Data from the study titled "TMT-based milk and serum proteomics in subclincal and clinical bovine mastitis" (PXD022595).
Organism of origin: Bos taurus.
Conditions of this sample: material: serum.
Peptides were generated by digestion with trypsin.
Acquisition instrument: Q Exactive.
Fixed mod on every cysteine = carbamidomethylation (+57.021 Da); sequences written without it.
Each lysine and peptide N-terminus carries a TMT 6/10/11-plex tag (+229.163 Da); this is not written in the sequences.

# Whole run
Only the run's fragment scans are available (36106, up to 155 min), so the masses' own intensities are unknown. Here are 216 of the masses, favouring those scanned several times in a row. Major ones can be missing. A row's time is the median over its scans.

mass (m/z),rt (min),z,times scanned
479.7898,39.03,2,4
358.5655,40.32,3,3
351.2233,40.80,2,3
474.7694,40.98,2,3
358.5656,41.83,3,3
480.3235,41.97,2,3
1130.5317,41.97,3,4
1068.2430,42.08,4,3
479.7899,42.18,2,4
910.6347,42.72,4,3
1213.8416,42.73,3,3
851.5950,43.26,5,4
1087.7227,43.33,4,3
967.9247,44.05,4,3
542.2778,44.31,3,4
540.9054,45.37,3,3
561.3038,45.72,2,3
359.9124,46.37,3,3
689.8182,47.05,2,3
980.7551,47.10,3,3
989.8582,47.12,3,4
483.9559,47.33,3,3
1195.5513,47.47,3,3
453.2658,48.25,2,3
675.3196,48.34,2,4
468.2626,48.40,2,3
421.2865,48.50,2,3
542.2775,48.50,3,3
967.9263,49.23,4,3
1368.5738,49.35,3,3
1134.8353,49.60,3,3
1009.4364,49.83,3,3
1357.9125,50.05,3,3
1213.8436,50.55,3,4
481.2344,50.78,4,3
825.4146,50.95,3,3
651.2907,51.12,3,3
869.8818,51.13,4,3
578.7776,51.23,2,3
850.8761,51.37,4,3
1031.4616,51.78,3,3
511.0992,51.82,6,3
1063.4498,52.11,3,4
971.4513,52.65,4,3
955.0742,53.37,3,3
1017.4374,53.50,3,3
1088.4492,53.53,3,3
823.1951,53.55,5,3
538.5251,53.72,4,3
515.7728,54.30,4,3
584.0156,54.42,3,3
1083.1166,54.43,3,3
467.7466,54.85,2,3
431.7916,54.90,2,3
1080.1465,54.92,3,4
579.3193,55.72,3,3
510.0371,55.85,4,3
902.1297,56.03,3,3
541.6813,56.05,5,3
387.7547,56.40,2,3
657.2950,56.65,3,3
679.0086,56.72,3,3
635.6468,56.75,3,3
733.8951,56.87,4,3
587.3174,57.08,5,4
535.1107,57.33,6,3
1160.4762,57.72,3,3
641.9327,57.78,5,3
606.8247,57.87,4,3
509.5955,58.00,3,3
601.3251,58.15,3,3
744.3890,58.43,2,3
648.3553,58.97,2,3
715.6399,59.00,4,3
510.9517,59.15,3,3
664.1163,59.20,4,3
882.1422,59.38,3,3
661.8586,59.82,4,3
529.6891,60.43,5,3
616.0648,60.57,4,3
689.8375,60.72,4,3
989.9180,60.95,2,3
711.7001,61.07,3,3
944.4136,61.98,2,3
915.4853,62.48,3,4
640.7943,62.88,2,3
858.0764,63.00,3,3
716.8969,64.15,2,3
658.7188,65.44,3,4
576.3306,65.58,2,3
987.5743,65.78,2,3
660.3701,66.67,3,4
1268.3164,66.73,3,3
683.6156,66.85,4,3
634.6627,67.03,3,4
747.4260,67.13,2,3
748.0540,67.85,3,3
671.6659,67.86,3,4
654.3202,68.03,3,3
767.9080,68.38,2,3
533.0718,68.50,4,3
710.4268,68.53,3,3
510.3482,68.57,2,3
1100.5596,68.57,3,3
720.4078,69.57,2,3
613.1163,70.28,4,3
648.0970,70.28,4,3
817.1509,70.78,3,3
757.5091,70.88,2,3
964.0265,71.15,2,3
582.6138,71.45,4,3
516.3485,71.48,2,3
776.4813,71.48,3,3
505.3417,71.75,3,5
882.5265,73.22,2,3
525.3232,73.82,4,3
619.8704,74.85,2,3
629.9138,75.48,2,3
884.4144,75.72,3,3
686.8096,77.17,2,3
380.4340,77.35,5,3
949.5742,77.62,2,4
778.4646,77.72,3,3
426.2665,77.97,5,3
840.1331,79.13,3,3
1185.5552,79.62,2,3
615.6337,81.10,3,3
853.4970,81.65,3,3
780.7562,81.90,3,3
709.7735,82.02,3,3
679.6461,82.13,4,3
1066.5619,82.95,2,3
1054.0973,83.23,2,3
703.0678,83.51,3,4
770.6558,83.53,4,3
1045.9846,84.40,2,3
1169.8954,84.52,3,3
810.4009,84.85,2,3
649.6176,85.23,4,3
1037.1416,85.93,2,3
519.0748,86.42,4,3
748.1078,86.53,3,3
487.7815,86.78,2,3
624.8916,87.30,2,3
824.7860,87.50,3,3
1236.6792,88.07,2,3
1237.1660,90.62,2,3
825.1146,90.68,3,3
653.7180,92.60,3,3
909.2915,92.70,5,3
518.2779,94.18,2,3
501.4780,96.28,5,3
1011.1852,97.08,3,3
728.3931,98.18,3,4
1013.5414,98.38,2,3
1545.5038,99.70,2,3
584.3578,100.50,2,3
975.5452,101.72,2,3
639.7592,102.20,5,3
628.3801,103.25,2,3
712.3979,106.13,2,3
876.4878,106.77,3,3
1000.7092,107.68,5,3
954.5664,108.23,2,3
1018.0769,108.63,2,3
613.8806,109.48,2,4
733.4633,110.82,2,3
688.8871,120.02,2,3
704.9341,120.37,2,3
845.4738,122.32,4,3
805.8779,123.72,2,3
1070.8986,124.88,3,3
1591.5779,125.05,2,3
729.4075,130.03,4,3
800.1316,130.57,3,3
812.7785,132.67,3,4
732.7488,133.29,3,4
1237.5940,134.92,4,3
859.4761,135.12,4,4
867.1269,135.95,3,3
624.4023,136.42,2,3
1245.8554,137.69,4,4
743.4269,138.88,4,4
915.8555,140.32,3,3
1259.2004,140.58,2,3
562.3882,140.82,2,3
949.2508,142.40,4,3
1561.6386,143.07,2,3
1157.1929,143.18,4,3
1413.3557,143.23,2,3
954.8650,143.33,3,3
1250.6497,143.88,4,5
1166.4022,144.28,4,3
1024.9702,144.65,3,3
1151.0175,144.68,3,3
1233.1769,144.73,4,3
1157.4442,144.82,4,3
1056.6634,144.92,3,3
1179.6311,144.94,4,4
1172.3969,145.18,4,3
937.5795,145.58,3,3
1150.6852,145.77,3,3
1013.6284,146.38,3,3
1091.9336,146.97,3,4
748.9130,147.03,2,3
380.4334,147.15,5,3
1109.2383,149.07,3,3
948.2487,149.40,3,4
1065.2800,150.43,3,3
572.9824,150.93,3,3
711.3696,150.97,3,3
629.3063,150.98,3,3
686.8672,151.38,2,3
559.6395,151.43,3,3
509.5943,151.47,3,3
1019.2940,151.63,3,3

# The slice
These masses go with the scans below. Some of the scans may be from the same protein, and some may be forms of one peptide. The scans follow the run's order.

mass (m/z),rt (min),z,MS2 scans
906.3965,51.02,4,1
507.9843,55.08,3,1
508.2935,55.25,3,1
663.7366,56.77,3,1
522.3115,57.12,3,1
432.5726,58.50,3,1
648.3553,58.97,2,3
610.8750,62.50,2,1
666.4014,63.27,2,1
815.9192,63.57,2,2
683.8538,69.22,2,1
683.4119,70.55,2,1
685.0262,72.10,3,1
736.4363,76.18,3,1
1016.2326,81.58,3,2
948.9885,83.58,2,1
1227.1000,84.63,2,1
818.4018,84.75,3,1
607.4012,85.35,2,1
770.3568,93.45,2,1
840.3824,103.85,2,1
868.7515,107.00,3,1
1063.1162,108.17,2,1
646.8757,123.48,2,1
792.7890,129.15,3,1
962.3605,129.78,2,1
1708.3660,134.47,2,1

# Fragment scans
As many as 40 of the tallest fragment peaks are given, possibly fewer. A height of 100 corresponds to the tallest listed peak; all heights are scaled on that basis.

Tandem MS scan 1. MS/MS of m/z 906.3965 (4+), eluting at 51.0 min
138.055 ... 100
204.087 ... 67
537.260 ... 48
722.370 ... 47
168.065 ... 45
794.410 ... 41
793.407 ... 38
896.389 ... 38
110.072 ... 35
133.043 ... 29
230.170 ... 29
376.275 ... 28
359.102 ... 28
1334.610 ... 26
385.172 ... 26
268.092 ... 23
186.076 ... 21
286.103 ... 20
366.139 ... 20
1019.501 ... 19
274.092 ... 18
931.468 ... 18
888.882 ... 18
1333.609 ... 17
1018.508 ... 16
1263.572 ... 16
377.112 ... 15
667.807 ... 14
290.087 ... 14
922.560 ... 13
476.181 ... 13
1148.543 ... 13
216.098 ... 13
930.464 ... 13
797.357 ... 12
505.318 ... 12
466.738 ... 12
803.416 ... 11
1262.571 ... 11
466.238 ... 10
Identified fragments: none
Best candidate: no confident match

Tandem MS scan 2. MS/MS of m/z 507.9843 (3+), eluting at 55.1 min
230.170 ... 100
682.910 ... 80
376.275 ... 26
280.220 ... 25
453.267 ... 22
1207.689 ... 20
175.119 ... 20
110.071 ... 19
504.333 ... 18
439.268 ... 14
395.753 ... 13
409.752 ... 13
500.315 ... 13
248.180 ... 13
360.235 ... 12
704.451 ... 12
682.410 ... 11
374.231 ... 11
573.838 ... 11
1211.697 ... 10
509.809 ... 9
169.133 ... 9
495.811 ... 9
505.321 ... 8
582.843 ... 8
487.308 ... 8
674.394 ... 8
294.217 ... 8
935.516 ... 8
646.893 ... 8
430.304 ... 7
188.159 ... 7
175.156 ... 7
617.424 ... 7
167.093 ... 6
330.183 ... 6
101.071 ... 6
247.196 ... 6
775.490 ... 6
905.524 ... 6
Identified fragments:
y1: 376.275
y2: 504.333
y3: 617.424
y4: 704.451
y5: 775.490
y6: 935.516
b1^2+: 294.217
b2^2+: 374.231
b3^2+: 409.752
b4: 905.524
b4^2+: 453.267
b5^2+: 509.809
b6^2+: 573.838
y2-NH3: 487.308
immonium Q: 101.071
cleaved tag: 230.170
Best candidate: KCASLQK (prob. 99%)
From: Albumin (ALB, P02768, Homo sapiens), a common contaminant

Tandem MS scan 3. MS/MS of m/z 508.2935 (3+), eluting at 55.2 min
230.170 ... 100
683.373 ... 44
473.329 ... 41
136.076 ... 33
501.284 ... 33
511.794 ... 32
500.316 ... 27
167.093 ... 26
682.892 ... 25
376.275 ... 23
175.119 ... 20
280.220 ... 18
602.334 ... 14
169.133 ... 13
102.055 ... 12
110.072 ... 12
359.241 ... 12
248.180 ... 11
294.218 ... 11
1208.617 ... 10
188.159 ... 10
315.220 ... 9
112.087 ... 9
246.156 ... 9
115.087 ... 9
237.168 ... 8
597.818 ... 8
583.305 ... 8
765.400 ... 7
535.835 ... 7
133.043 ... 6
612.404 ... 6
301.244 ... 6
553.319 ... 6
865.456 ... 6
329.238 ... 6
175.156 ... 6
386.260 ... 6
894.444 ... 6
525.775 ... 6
Identified fragments:
y1: 376.275
y2: 473.329
y2^2+: 237.168
y3^2+: 315.220
y6^2+: 511.794
y8^2+: 597.818
b1: 329.238
b2: 386.260
b3: 501.284
b4: 602.334
b5: 765.400
b6: 894.444
b7^2+: 525.775
y3-NH3: 612.404
a1: 301.244
immonium E: 102.055
immonium R-NH3: 112.087
immonium Y: 136.076
cleaved tag: 230.170
Best candidate: VGDTYERPK (prob. 99%)
From: Fibronectin (FN1, P07589)

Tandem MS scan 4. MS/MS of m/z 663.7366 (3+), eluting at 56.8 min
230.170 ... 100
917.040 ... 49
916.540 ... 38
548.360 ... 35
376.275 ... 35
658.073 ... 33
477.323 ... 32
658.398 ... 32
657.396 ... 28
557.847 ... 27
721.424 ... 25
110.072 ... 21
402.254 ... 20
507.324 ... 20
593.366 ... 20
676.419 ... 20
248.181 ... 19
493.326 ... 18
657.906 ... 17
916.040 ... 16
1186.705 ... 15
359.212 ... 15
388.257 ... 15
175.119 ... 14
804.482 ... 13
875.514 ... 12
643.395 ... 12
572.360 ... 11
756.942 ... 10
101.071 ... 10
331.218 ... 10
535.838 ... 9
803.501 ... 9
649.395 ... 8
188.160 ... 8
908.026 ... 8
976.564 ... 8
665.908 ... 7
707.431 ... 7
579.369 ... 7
Identified fragments:
y1: 376.275
y2: 477.323
y3: 548.360
y4: 676.419
y5: 804.482
y6: 875.514
y7: 976.564
y9: 1186.705
b1: 359.212
b3: 803.501
b3^2+: 402.254
b5^2+: 507.324
b6^2+: 557.847
b7^2+: 593.366
b8^2+: 657.396
b9^2+: 721.424
b10^2+: 756.942
a1: 331.218
immonium Q: 101.071
cleaved tag: 230.170
Best candidate: ESKPLTAQQATK (prob. 99%)
From: Fibronectin (FN1, P07589)

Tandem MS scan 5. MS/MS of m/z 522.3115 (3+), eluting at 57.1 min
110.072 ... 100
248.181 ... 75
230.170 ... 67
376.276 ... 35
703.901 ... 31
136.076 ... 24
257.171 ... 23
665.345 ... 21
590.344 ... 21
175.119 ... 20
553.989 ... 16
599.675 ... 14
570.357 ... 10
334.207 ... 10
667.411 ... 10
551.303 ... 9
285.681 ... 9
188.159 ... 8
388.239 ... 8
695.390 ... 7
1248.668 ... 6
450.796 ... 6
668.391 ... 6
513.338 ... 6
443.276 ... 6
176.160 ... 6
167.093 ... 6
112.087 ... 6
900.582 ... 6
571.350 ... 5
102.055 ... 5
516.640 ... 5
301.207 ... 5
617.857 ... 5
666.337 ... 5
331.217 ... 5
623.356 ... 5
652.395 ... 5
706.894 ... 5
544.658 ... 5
Identified fragments:
y1: 175.119
y6: 900.582
y6^2+: 450.796
y9^2+: 617.857
b1: 331.217
b2: 388.239
b3: 551.303
b4: 665.345
b8^2+: 652.395
prec-NH3^3+: 516.640
immonium R-NH3: 112.087
immonium Y: 136.076
cleaved tag: 230.170
Best candidate: TGYNPALKSR (prob. 99%)
From: Ig-like domain-containing protein (LOC104968484, G3N188)

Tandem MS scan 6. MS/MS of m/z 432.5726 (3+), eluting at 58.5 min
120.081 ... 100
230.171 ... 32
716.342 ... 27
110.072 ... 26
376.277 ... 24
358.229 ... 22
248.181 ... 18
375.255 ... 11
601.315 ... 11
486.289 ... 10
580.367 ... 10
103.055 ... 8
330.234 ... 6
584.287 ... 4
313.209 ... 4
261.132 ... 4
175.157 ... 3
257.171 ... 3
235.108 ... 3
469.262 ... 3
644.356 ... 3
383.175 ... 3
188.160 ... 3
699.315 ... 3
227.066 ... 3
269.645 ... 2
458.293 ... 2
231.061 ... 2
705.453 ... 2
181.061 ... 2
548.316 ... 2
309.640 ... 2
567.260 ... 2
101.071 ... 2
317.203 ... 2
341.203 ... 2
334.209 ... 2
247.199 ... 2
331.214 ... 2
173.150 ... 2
Identified fragments:
y1: 376.277
y3: 580.367
b1: 358.229
b2: 486.289
b3: 601.315
b4: 716.342
b2-NH3: 469.262
b3-NH3: 584.287
b4-NH3: 699.315
a1: 330.234
a2: 458.293
int DD: 231.061
immonium Q: 101.071
immonium F: 120.081
cleaved tag: 230.171
Best candidate: QQDDFGK (prob. 99%)
From: Serotransferrin (TF, Q29443)

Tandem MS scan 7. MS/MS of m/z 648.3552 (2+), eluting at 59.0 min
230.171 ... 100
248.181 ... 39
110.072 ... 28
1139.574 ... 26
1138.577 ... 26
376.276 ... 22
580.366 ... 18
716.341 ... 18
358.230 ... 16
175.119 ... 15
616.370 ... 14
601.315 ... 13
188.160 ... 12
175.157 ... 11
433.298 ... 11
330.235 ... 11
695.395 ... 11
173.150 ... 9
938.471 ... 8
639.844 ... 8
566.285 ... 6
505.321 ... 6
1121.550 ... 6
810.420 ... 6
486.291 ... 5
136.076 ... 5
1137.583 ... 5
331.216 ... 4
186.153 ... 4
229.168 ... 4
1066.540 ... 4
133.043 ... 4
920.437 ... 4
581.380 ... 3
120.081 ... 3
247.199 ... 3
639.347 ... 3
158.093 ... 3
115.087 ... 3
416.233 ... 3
Same neutral mass as scan 6, in a different charge state. Shared peaks include scan 6's b1, b2, b3, b4, y1 and y3.
Identified fragments:
y1: 376.276
y2: 433.298
y3: 580.366
y4: 695.395
y5: 810.420
y6: 938.471
b1: 358.230
b2: 486.291
b3: 601.315
b4: 716.341
b6: 920.437
a1: 330.235
prec-H2O^2+: 639.347
prec-NH3^2+: 639.844
immonium F: 120.081
cleaved tag: 230.171
Best candidate: QQDDFGK (prob. 99%)
From: Serotransferrin (TF, Q29443)

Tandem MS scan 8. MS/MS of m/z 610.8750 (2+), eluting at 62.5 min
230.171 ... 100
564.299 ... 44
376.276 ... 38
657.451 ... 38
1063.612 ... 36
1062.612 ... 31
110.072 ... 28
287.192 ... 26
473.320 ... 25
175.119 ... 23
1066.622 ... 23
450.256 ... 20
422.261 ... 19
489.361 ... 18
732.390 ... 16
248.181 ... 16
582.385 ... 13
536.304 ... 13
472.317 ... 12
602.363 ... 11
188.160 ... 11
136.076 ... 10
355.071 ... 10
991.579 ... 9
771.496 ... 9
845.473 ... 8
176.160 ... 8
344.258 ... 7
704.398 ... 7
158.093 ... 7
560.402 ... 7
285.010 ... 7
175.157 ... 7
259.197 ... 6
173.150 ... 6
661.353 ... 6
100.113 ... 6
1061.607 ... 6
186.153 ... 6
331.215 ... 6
Identified fragments:
y1: 376.276
y2: 489.361
y3: 560.402
y4: 657.451
y5: 771.496
b1: 287.192
b2: 450.256
b3: 564.299
b4: 661.353
b5: 732.390
b6: 845.473
a1: 259.197
a2: 422.261
a3: 536.304
a5: 704.398
prec-NH3^2+: 602.363
immonium Y: 136.076
cleaved tag: 230.171
Best candidate: GYNPALK (prob. 99%)
From: Ig-like domain-containing protein (LOC104968484, G3N188)

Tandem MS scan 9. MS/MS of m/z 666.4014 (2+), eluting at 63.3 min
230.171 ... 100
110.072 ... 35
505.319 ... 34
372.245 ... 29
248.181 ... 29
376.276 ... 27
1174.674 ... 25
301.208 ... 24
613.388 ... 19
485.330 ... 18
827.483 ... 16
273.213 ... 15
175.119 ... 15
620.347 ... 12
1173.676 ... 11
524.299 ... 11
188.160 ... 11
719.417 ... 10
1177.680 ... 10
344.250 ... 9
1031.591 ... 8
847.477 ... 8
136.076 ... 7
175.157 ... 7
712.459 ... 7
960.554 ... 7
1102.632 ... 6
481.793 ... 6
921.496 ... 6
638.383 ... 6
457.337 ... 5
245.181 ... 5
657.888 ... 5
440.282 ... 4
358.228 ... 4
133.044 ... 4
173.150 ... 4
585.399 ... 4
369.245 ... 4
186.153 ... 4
Identified fragments:
y1: 376.276
y2: 505.319
y3: 620.347
y4: 719.417
y5: 847.477
y6: 960.554
y7: 1031.591
b1: 301.208
b2: 372.245
b3: 485.330
b4: 613.388
b5: 712.459
b6: 827.483
a1: 273.213
a2: 344.250
a3: 457.337
prec-NH3^2+: 657.888
cleaved tag: 230.171
Best candidate: AALQVDEK (prob. 99%)
From: Corticosteroid-binding globulin (SERPINA6, E1BF81)

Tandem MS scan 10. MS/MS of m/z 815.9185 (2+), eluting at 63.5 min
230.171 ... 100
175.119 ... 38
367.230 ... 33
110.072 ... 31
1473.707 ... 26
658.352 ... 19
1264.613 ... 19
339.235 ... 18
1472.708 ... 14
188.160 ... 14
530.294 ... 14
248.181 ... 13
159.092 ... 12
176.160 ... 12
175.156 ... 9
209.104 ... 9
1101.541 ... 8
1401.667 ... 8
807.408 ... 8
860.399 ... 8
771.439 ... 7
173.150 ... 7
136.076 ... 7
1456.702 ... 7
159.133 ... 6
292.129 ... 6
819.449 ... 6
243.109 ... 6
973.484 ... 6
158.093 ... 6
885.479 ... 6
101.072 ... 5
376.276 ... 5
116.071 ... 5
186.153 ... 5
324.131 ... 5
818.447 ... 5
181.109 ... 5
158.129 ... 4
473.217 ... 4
Identified fragments:
y1: 175.119
y6: 860.399
y7: 973.484
y8: 1101.541
y9: 1264.613
b1: 367.230
b2: 530.294
b3: 658.352
b4: 771.439
b5: 885.479
b9: 1456.702
y1-NH3: 158.093
y3-NH3: 473.217
a1: 339.235
prec-NH3^2+: 807.408
int NQ: 243.109
int YQ: 292.129
immonium Q: 101.072
immonium H: 110.072
immonium Y: 136.076
immonium W: 159.092
cleaved tag: 230.171
Best candidate: HYQINQQWER (prob. 99%)
From: Fibronectin (FN1, P07589)

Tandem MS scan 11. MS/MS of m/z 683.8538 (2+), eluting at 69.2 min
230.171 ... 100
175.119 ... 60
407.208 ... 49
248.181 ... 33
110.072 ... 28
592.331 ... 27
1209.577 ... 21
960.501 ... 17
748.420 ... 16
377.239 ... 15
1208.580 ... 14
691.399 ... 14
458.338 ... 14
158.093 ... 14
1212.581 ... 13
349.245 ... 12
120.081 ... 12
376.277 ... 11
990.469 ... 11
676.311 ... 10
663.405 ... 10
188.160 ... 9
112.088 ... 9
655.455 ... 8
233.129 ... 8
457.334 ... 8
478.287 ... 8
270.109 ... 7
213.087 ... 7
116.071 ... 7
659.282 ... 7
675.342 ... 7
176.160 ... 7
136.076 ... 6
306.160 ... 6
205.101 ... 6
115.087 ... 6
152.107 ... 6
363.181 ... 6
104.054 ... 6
Identified fragments:
y1: 175.119
y2: 306.160
y3: 407.208
y6: 676.311
y9: 990.469
b1: 377.239
b2: 478.287
b3: 592.331
b4: 691.399
b5: 748.420
b7: 960.501
y1-NH3: 158.093
y6-NH3: 659.282
a1: 349.245
a4: 663.405
prec-NH3^2+: 675.342
int PD: 213.087
int GPD: 270.109
immonium M: 104.054
immonium R-NH3: 112.088
immonium F: 120.081
cleaved tag: 230.171
Best candidate: FTNVGPDTMR (prob. 99%)
From: Fibronectin (FN1, P07589)

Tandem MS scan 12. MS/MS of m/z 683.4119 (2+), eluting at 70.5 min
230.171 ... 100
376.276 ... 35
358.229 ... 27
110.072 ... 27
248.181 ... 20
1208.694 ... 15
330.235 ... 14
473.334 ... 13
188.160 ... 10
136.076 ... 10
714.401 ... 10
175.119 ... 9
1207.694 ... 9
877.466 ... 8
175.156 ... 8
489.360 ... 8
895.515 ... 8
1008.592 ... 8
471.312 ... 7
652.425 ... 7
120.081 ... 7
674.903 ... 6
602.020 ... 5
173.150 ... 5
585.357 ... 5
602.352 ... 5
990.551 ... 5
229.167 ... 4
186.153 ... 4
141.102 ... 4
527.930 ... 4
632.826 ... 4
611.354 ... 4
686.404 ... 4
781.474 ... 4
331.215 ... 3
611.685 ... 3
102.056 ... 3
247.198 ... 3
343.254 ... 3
Identified fragments:
y1: 376.276
y2: 489.360
y3: 652.425
y4: 781.474
y5: 895.515
y6: 1008.592
b1: 358.229
b2: 471.312
b3: 585.357
b4: 714.401
b5: 877.466
b6: 990.551
a1: 330.235
a4: 686.404
prec-NH3^2+: 674.903
immonium E: 102.056
immonium Y: 136.076
cleaved tag: 230.171
Best candidate: QINEYIK (prob. 99%)
From: Corticosteroid-binding globulin (SERPINA6, E1BF81)

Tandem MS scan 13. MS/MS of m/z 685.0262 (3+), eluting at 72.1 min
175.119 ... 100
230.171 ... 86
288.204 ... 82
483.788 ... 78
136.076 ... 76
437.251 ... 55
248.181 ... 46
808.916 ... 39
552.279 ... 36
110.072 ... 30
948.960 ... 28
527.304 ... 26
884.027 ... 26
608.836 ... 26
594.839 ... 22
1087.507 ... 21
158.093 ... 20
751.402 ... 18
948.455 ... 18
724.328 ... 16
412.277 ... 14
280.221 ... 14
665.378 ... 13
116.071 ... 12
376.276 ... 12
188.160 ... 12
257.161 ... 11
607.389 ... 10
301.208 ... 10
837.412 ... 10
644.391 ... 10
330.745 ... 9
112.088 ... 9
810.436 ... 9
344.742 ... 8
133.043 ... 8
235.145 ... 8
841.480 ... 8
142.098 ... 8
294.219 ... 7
Identified fragments:
y1: 175.119
y3: 437.251
y4: 552.279
y6: 724.328
y7: 837.412
y9: 1087.507
b1^2+: 294.219
b2^2+: 344.742
b4^2+: 483.788
b5^2+: 527.304
b6^2+: 608.836
b7^2+: 665.378
b9^2+: 751.402
b10^2+: 808.916
y1-NH3: 158.093
y2-NH3: 257.161
immonium R-NH3: 112.088
immonium Y: 136.076
cleaved tag: 230.171
Best candidate: KTYDSYLGDDYVR (prob. 99%)
From: Serotransferrin (TF, Q29443)

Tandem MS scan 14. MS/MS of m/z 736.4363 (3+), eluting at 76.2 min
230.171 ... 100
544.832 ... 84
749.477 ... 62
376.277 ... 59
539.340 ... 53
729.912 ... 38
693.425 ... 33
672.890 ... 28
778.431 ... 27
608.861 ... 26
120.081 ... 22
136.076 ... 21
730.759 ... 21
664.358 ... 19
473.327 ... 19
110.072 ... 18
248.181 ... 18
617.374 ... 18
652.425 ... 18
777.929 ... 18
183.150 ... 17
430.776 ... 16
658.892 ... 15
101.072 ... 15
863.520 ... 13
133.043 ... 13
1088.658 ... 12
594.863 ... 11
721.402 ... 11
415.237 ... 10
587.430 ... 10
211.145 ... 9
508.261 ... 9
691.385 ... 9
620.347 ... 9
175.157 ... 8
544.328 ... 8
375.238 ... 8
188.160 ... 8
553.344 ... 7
Identified fragments:
y1: 376.277
y2: 539.340
y3: 652.425
y4: 749.477
y4^2+: 375.238
y5: 863.520
b1: 587.430
b3^2+: 430.776
b5: 1088.658
b5^2+: 544.832
b6^2+: 608.861
b7^2+: 672.890
b8^2+: 729.912
b9^2+: 778.431
b8-NH3^2+: 721.402
prec-NH3^3+: 730.759
int PL-CO: 183.150
int PL: 211.145
immonium Q: 101.072
immonium C(cam): 133.043
immonium Y: 136.076
cleaved tag: 230.171
Best candidate: KICLDQQNPLYK (prob. 99%)
From: Multifunctional fusion protein (PPBP, F1MD83)

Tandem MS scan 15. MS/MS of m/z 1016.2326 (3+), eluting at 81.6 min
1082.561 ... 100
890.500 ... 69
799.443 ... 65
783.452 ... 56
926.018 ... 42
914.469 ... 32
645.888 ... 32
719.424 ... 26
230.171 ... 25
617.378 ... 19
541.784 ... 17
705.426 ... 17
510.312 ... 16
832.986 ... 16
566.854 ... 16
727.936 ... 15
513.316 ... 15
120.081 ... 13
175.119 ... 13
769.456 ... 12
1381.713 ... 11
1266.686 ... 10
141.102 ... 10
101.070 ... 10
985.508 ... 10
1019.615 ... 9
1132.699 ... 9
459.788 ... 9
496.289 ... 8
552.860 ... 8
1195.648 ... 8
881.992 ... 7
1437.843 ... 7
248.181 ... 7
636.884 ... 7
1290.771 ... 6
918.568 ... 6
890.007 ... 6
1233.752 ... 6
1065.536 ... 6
Identified fragments:
y1: 175.119
y4: 513.316
y7: 799.443
y8: 914.469
y9: 985.508
y10: 1082.561
y10^2+: 541.784
y11: 1195.648
y12: 1266.686
y13: 1381.713
b4: 918.568
b4^2+: 459.788
b5: 1019.615
b5^2+: 510.312
b6: 1132.699
b6^2+: 566.854
b7: 1233.752
b7^2+: 617.378
b8: 1290.771
b8^2+: 645.888
b9: 1437.843
b9^2+: 719.424
b10^2+: 783.452
b11^2+: 832.986
b12^2+: 890.500
b13^2+: 926.018
y4-NH3: 496.289
y10-NH3: 1065.536
b8-H2O^2+: 636.884
b12-NH3^2+: 881.992
immonium Q: 101.070
immonium F: 120.081
cleaved tag: 230.171
Best candidate: TKTETITGFQVDAIPAN(+0.98)GQTPIQR via the M+1 peak (prob. 90%)
From: Fibronectin (FN1, P07589)

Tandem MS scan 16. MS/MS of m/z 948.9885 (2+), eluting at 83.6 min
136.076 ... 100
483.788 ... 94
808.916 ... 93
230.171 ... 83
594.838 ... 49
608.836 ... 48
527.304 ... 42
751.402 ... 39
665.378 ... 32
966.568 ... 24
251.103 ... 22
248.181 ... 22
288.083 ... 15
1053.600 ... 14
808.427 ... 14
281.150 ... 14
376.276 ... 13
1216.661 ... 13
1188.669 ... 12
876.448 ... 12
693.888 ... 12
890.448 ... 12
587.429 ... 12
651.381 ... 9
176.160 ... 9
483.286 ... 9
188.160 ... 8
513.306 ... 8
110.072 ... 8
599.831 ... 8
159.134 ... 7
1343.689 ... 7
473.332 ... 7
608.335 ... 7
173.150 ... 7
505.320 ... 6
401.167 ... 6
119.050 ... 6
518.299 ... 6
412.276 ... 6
Compared with scan 13, this peptide measures about 156.09 Da lighter. Recurring here: that scan's b6^2+, b7^2+, b9^2+ and b10^2+. Moved by the same mass: that scan's y3 to 281.150 (y2 here).
Identified fragments:
y2: 281.150
b1: 587.429
b4: 966.568
b5: 1053.600
b6: 1216.661
b6^2+: 608.836
b7^2+: 665.378
b8^2+: 693.888
b9^2+: 751.402
b10^2+: 808.916
b11^2+: 890.448
b6-H2O^2+: 599.831
a6: 1188.669
int SY: 251.103
int GDD: 288.083
int LGDD: 401.167
immonium Y: 136.076
cleaved tag: 230.171
Best candidate: KTYDSYLGDDYV (prob. 99%)
From: Serotransferrin (TF, Q29443)

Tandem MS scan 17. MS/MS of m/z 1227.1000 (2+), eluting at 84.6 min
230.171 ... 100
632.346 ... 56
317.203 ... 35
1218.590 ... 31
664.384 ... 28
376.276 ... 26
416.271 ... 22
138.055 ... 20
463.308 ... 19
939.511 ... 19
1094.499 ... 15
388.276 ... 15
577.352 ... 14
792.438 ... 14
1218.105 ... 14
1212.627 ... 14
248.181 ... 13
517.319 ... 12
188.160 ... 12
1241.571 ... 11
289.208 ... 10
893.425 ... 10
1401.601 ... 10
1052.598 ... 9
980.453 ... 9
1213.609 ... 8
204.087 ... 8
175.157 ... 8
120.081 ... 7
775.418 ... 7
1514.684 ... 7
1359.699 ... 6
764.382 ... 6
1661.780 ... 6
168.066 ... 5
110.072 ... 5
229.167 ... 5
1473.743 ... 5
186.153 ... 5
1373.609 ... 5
Identified fragments:
y1: 376.276
y2: 463.308
y3: 577.352
y4: 664.384
y5: 792.438
y6: 939.511
y7: 1052.598
y8: 1212.627
y9: 1359.699
y10: 1473.743
b1: 317.203
b2: 416.271
b3: 517.319
b4: 632.346
b6: 893.425
b7: 980.453
b8: 1094.499
b9: 1241.571
b10: 1401.601
b11: 1514.684
y5-NH3: 775.418
a1: 289.208
a2: 388.276
a10: 1373.609
prec-NH3^2+: 1218.590
immonium F: 120.081
cleaved tag: 230.171
Best candidate: SVTDCTSNFCLFQSNSK (prob. 99%)
From: Serotransferrin (TF, Q29443)

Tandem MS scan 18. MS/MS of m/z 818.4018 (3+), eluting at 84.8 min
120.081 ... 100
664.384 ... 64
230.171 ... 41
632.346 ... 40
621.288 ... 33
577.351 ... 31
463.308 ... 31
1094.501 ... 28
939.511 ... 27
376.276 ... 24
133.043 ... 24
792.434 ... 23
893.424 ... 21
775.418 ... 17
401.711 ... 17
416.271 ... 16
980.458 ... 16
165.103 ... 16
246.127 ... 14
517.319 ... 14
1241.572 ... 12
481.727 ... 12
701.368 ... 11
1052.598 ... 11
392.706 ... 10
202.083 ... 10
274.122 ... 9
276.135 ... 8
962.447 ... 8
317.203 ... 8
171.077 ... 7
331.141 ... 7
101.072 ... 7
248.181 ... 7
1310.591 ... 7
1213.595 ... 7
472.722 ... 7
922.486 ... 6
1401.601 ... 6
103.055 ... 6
Same neutral mass as scan 17, at another charge and at about the same time. Shared peaks include scan 17's b9, b10, y1, y2, y3, y4, y6 and y7.
Identified fragments:
y1: 376.276
y2: 463.308
y3: 577.351
y4: 664.384
y6: 939.511
y7: 1052.598
b1: 317.203
b2: 416.271
b3: 517.319
b4: 632.346
b6: 893.424
b7: 980.458
b8: 1094.501
b9: 1241.572
b10: 1401.601
y5-NH3: 775.418
y6-NH3: 922.486
b7-H2O: 962.447
int SN: 202.083
int CL-CO: 246.127
int CL: 274.122
int FQ: 276.135
immonium Q: 101.072
immonium F: 120.081
immonium C(cam): 133.043
cleaved tag: 230.171
Best candidate: SVTDCTSNFCLFQSNSK (prob. 99%)
From: Serotransferrin (TF, Q29443)

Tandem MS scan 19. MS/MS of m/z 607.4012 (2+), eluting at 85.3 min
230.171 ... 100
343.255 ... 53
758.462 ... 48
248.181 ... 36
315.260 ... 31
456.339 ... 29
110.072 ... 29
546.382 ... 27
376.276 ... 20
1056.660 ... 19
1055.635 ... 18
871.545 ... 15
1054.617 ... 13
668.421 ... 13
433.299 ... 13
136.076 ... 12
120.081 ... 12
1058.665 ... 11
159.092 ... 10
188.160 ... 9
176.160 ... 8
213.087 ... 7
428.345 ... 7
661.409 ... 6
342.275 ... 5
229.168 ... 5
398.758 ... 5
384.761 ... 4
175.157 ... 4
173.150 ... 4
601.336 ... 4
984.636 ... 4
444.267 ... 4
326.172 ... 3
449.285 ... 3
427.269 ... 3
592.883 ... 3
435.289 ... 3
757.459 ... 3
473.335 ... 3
Identified fragments:
y1: 376.276
y3: 546.382
y4: 661.409
y5: 758.462
y6: 871.545
b1: 343.255
b2: 456.339
b4: 668.421
y6-H2O^2+: 427.269
a1: 315.260
a2: 428.345
int PD: 213.087
int IPD: 326.172
cleaved tag: 230.171
Best candidate: LIPDAVK (prob. 95%)
From: Beta-arrestin-1 (ARRB1, A0A3Q1LPK1)

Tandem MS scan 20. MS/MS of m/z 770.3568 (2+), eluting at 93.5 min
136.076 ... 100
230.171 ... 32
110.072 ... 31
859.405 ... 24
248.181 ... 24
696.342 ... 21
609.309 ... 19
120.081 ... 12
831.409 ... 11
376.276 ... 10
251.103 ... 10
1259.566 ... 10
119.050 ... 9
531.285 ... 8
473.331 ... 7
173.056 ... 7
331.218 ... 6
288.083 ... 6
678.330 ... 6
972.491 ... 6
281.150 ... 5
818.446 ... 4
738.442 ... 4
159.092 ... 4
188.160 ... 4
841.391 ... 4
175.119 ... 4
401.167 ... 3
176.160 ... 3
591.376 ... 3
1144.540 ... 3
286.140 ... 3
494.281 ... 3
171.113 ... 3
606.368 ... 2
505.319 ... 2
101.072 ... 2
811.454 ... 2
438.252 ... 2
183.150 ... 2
Against scan 16, the neutral mass is about 357.26 Da lighter. The peaks in common include scan 16's y2. Moved by the same mass: that scan's b4 to 609.309 (b3 here), b5 to 696.342 (b4 here), b6 to 859.405 (b5 here).
Identified fragments:
y2: 281.150
b1: 331.218
b2: 494.281
b3: 609.309
b4: 696.342
b5: 859.405
b6: 972.491
b8: 1144.540
b9: 1259.566
b4-H2O: 678.330
b5-H2O: 841.391
a5: 831.409
int LG: 171.113
int GD: 173.056
int SY: 251.103
int LGD: 286.140
int GDD: 288.083
int LGDD: 401.167
immonium Y: 136.076
cleaved tag: 230.171
Best candidate: TYDSYLGDDYV (prob. 99%)
From: Serotransferrin (TF, Q29443)

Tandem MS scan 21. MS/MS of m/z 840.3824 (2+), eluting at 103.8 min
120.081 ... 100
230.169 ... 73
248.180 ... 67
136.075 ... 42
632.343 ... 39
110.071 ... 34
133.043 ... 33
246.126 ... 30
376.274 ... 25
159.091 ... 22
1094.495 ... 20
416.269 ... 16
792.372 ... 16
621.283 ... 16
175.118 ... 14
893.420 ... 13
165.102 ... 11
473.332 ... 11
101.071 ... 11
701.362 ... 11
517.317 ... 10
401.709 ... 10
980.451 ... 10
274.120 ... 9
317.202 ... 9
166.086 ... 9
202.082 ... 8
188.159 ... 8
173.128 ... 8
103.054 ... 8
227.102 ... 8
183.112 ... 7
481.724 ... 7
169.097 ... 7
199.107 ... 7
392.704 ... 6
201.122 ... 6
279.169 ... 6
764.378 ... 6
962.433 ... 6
Compared with scan 18, this peptide measures about 773.43 Da lighter. Shared peaks include scan 18's b1, b2, b3, b4, b6, b7 and b8. Shifted by that mass: that scan's y7 to 279.169 (y2 here).
Identified fragments:
y1: 166.086
y2: 279.169
b1: 317.202
b2: 416.269
b3: 517.317
b4: 632.343
b5: 792.372
b6: 893.420
b7: 980.451
b8: 1094.495
b7-H2O: 962.433
a5: 764.378
immonium F: 120.081
immonium C(cam): 133.043
cleaved tag: 230.169
Best candidate: SVTDCTSNFCLF (prob. 99%)
From: Serotransferrin (TF, Q29443)

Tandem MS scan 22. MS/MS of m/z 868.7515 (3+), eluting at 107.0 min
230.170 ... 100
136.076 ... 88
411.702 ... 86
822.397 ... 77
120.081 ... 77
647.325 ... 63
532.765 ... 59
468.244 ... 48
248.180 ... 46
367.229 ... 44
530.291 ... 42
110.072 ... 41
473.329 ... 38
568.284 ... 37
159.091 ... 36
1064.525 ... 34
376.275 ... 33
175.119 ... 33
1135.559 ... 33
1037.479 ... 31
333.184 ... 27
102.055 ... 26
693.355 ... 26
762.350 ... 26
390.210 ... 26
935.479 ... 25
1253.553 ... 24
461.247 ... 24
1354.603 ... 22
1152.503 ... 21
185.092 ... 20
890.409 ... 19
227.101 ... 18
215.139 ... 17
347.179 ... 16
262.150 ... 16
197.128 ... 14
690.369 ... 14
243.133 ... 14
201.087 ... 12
Identified fragments:
y1: 175.119
y2: 262.150
y3: 333.184
y4: 390.210
y5: 461.247
y6: 647.325
y7: 762.350
y8: 890.409
y9: 1037.479
y10: 1152.503
y11: 1253.553
y12: 1354.603
b1: 367.229
b2: 530.291
b3: 693.355
b3^2+: 347.179
b4: 822.397
b4^2+: 411.702
b5: 935.479
b5^2+: 468.244
b6: 1064.525
b6^2+: 532.765
b7: 1135.559
b7^2+: 568.284
int LT-H2O: 197.128
int EA: 201.087
int LT: 215.139
int EL: 243.133
immonium E: 102.055
immonium H: 110.072
immonium F: 120.081
immonium Y: 136.076
immonium W: 159.091
cleaved tag: 230.170
Best candidate: HYYELEALTTDFQDWAGASR via the M+2 peak (prob. 99%)
From: Corticosteroid-binding globulin (SERPINA6, E1BF81)

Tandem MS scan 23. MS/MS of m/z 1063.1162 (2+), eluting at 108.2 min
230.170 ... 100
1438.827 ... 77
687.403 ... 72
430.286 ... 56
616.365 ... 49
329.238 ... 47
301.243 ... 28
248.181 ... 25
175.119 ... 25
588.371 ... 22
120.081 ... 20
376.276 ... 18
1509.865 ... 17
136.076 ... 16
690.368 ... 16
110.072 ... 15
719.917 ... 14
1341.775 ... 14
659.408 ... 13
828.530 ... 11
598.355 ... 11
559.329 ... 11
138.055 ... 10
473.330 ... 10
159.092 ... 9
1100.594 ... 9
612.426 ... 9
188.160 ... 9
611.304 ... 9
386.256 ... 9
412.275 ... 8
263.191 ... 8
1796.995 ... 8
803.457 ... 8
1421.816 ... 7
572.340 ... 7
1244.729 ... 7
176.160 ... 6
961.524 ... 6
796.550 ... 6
Identified fragments:
y1: 175.119
y7: 828.530
y11: 1244.729
y12: 1341.775
y13: 1438.827
y13^2+: 719.917
y14: 1509.865
y16: 1796.995
b1: 329.238
b2: 430.286
b3: 616.365
b4: 687.403
b2-H2O: 412.275
b3-H2O: 598.355
a1: 301.243
a3: 588.371
a4: 659.408
int PPSSIE: 611.304
immonium W: 159.092
cleaved tag: 230.170
Best candidate: VTWAPPSSIELTNLLVR (prob. 99%)
From: Fibronectin (FN1, P07589)

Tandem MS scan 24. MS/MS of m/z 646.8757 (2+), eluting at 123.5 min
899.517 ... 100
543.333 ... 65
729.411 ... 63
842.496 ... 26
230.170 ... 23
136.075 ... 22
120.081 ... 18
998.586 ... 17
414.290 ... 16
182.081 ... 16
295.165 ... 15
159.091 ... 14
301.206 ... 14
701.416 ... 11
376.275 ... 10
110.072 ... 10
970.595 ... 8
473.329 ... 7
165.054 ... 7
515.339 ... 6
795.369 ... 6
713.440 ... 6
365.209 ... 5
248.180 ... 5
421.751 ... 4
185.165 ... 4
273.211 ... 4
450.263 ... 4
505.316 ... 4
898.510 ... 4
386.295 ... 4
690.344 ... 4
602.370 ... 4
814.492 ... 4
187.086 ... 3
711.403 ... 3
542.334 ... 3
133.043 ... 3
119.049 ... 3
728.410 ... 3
Identified fragments:
y1: 182.081
y2: 295.165
b1: 301.206
b2: 414.290
b3: 543.333
b4: 729.411
b5: 842.496
b6: 899.517
b7: 998.586
b4-H2O: 711.403
a1: 273.211
a2: 386.295
a3: 515.339
a4: 701.416
a7: 970.595
immonium Y: 136.075
immonium W: 159.091
cleaved tag: 230.170
Best candidate: ALEWLGVIY (prob. 99%)
From: a variant or close relative of Ig-like domain-containing protein (LOC104968484, G3N188)

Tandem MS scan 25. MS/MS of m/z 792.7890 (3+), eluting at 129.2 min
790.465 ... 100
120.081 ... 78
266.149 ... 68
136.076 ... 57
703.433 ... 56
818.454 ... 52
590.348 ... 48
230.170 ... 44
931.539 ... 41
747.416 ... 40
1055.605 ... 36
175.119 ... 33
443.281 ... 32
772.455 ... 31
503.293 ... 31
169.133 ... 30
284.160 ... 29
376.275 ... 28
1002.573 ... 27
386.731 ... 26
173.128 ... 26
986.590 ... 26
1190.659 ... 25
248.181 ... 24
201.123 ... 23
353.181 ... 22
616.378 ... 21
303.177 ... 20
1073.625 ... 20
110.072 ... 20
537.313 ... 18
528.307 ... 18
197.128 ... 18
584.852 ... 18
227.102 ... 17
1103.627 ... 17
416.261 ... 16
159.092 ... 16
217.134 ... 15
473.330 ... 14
Identified fragments:
y1: 175.119
y3: 303.177
y4: 416.261
y5: 503.293
y6: 616.378
y7: 747.416
y8: 818.454
y9: 931.539
y10: 1002.573
y11: 1103.627
y12: 1190.659
b2: 443.281
b3: 590.348
b4: 703.433
b5: 790.465
b7: 986.590
b8: 1073.625
b5-H2O: 772.455
b8-H2O: 1055.605
int PV-CO: 169.133
int IS-CO: 173.128
int PV: 197.128
int IS: 201.123
int SPV-H2O: 266.149
int SPV: 284.160
immonium F: 120.081
cleaved tag: 230.170
Best candidate: NVFISPVSISTALAMLSLGAR (prob. 99%)
From: Corticosteroid-binding globulin (SERPINA6, E1BF81)

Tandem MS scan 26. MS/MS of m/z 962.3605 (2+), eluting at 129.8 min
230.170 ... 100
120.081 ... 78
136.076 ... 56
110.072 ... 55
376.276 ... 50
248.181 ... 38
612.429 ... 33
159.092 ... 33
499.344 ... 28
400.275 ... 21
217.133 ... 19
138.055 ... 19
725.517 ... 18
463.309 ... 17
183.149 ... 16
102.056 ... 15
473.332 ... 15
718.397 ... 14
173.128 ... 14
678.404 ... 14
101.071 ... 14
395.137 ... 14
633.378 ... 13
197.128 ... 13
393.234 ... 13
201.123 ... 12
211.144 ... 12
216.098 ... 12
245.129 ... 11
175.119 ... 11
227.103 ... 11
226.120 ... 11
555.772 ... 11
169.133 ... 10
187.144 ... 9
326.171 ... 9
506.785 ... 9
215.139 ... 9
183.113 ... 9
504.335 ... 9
Identified fragments: none
Best candidate: unassigned

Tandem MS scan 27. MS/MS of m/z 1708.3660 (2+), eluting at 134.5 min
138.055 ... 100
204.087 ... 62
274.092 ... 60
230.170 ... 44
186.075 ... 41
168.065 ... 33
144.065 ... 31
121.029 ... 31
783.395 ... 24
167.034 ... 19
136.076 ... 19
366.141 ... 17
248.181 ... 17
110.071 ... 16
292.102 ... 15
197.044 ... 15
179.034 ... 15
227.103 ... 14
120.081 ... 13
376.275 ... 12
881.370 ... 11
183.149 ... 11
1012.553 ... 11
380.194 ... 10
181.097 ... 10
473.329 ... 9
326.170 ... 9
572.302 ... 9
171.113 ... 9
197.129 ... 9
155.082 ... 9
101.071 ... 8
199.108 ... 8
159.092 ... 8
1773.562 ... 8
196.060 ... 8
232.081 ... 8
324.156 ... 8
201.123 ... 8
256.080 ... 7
Identified fragments: none
Best candidate: unknown

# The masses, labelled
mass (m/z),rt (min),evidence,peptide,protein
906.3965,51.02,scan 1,not assigned,-
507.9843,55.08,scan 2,KCASLQK,"ALB of Homo sapiens, a contaminant"
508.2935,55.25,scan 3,VGDTYERPK,FN1
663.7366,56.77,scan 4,ESKPLTAQQATK,FN1
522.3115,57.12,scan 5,TGYNPALKSR,Ig-like domain-containing protein (G3N188)
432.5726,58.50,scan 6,QQDDFGK,TF
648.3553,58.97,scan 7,QQDDFGK,TF
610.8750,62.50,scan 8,GYNPALK,Ig-like domain-containing protein (G3N188)
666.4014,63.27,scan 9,AALQVDEK,SERPINA6
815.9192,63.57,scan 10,HYQINQQWER,FN1
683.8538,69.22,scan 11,FTNVGPDTMR,FN1
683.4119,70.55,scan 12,QINEYIK,SERPINA6
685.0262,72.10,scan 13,KTYDSYLGDDYVR,TF
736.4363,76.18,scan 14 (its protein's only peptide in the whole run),KICLDQQNPLYK,PPBP (rests on one peptide)
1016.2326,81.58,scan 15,TKTETITGFQVDAIPAN(+0.98)GQTPIQR via the M+1 peak,FN1
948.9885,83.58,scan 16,KTYDSYLGDDYV,TF
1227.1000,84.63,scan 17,SVTDCTSNFCLFQSNSK,TF
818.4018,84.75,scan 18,SVTDCTSNFCLFQSNSK,TF
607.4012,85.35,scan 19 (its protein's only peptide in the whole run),LIPDAVK,ARRB1 (rests on one peptide)
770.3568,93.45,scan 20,TYDSYLGDDYV,TF
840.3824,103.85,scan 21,SVTDCTSNFCLF,TF
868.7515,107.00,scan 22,HYYELEALTTDFQDWAGASR via the M+2 peak,SERPINA6
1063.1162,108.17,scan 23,VTWAPPSSIELTNLLVR,FN1
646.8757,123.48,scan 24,ALEWLGVIY,a variant or close relative of Ig-like domain-containing protein (G3N188)
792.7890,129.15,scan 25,NVFISPVSISTALAMLSLGAR,SERPINA6
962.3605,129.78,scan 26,not assigned,-
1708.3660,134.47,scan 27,not assigned,-

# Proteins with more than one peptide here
- Scans 3, 4, 10, 11, 15 and 23: 6 peptides of Fibronectin (FN1, P07589). These scans cover residues 59-68, 109-117, 986-997, 1367-1393 and 1928-1951 of its 2478 residues.
- Scans 5, 8 and 24: 3 peptides of Ig-like domain-containing protein (LOC104968484, G3N188) or of its close relatives.
- Scans 6, 7, 13, 16, 17, 18, 20 and 21: 6 peptides of Serotransferrin (TF, Q29443). These scans cover residues 630-653 and 670-682 of its 704 residues.
- Scans 9, 12, 22 and 25: 4 peptides of Corticosteroid-binding globulin (SERPINA6, E1BF81). These scans cover residues 61-81, 148-174 and 348-355 of its 404 residues.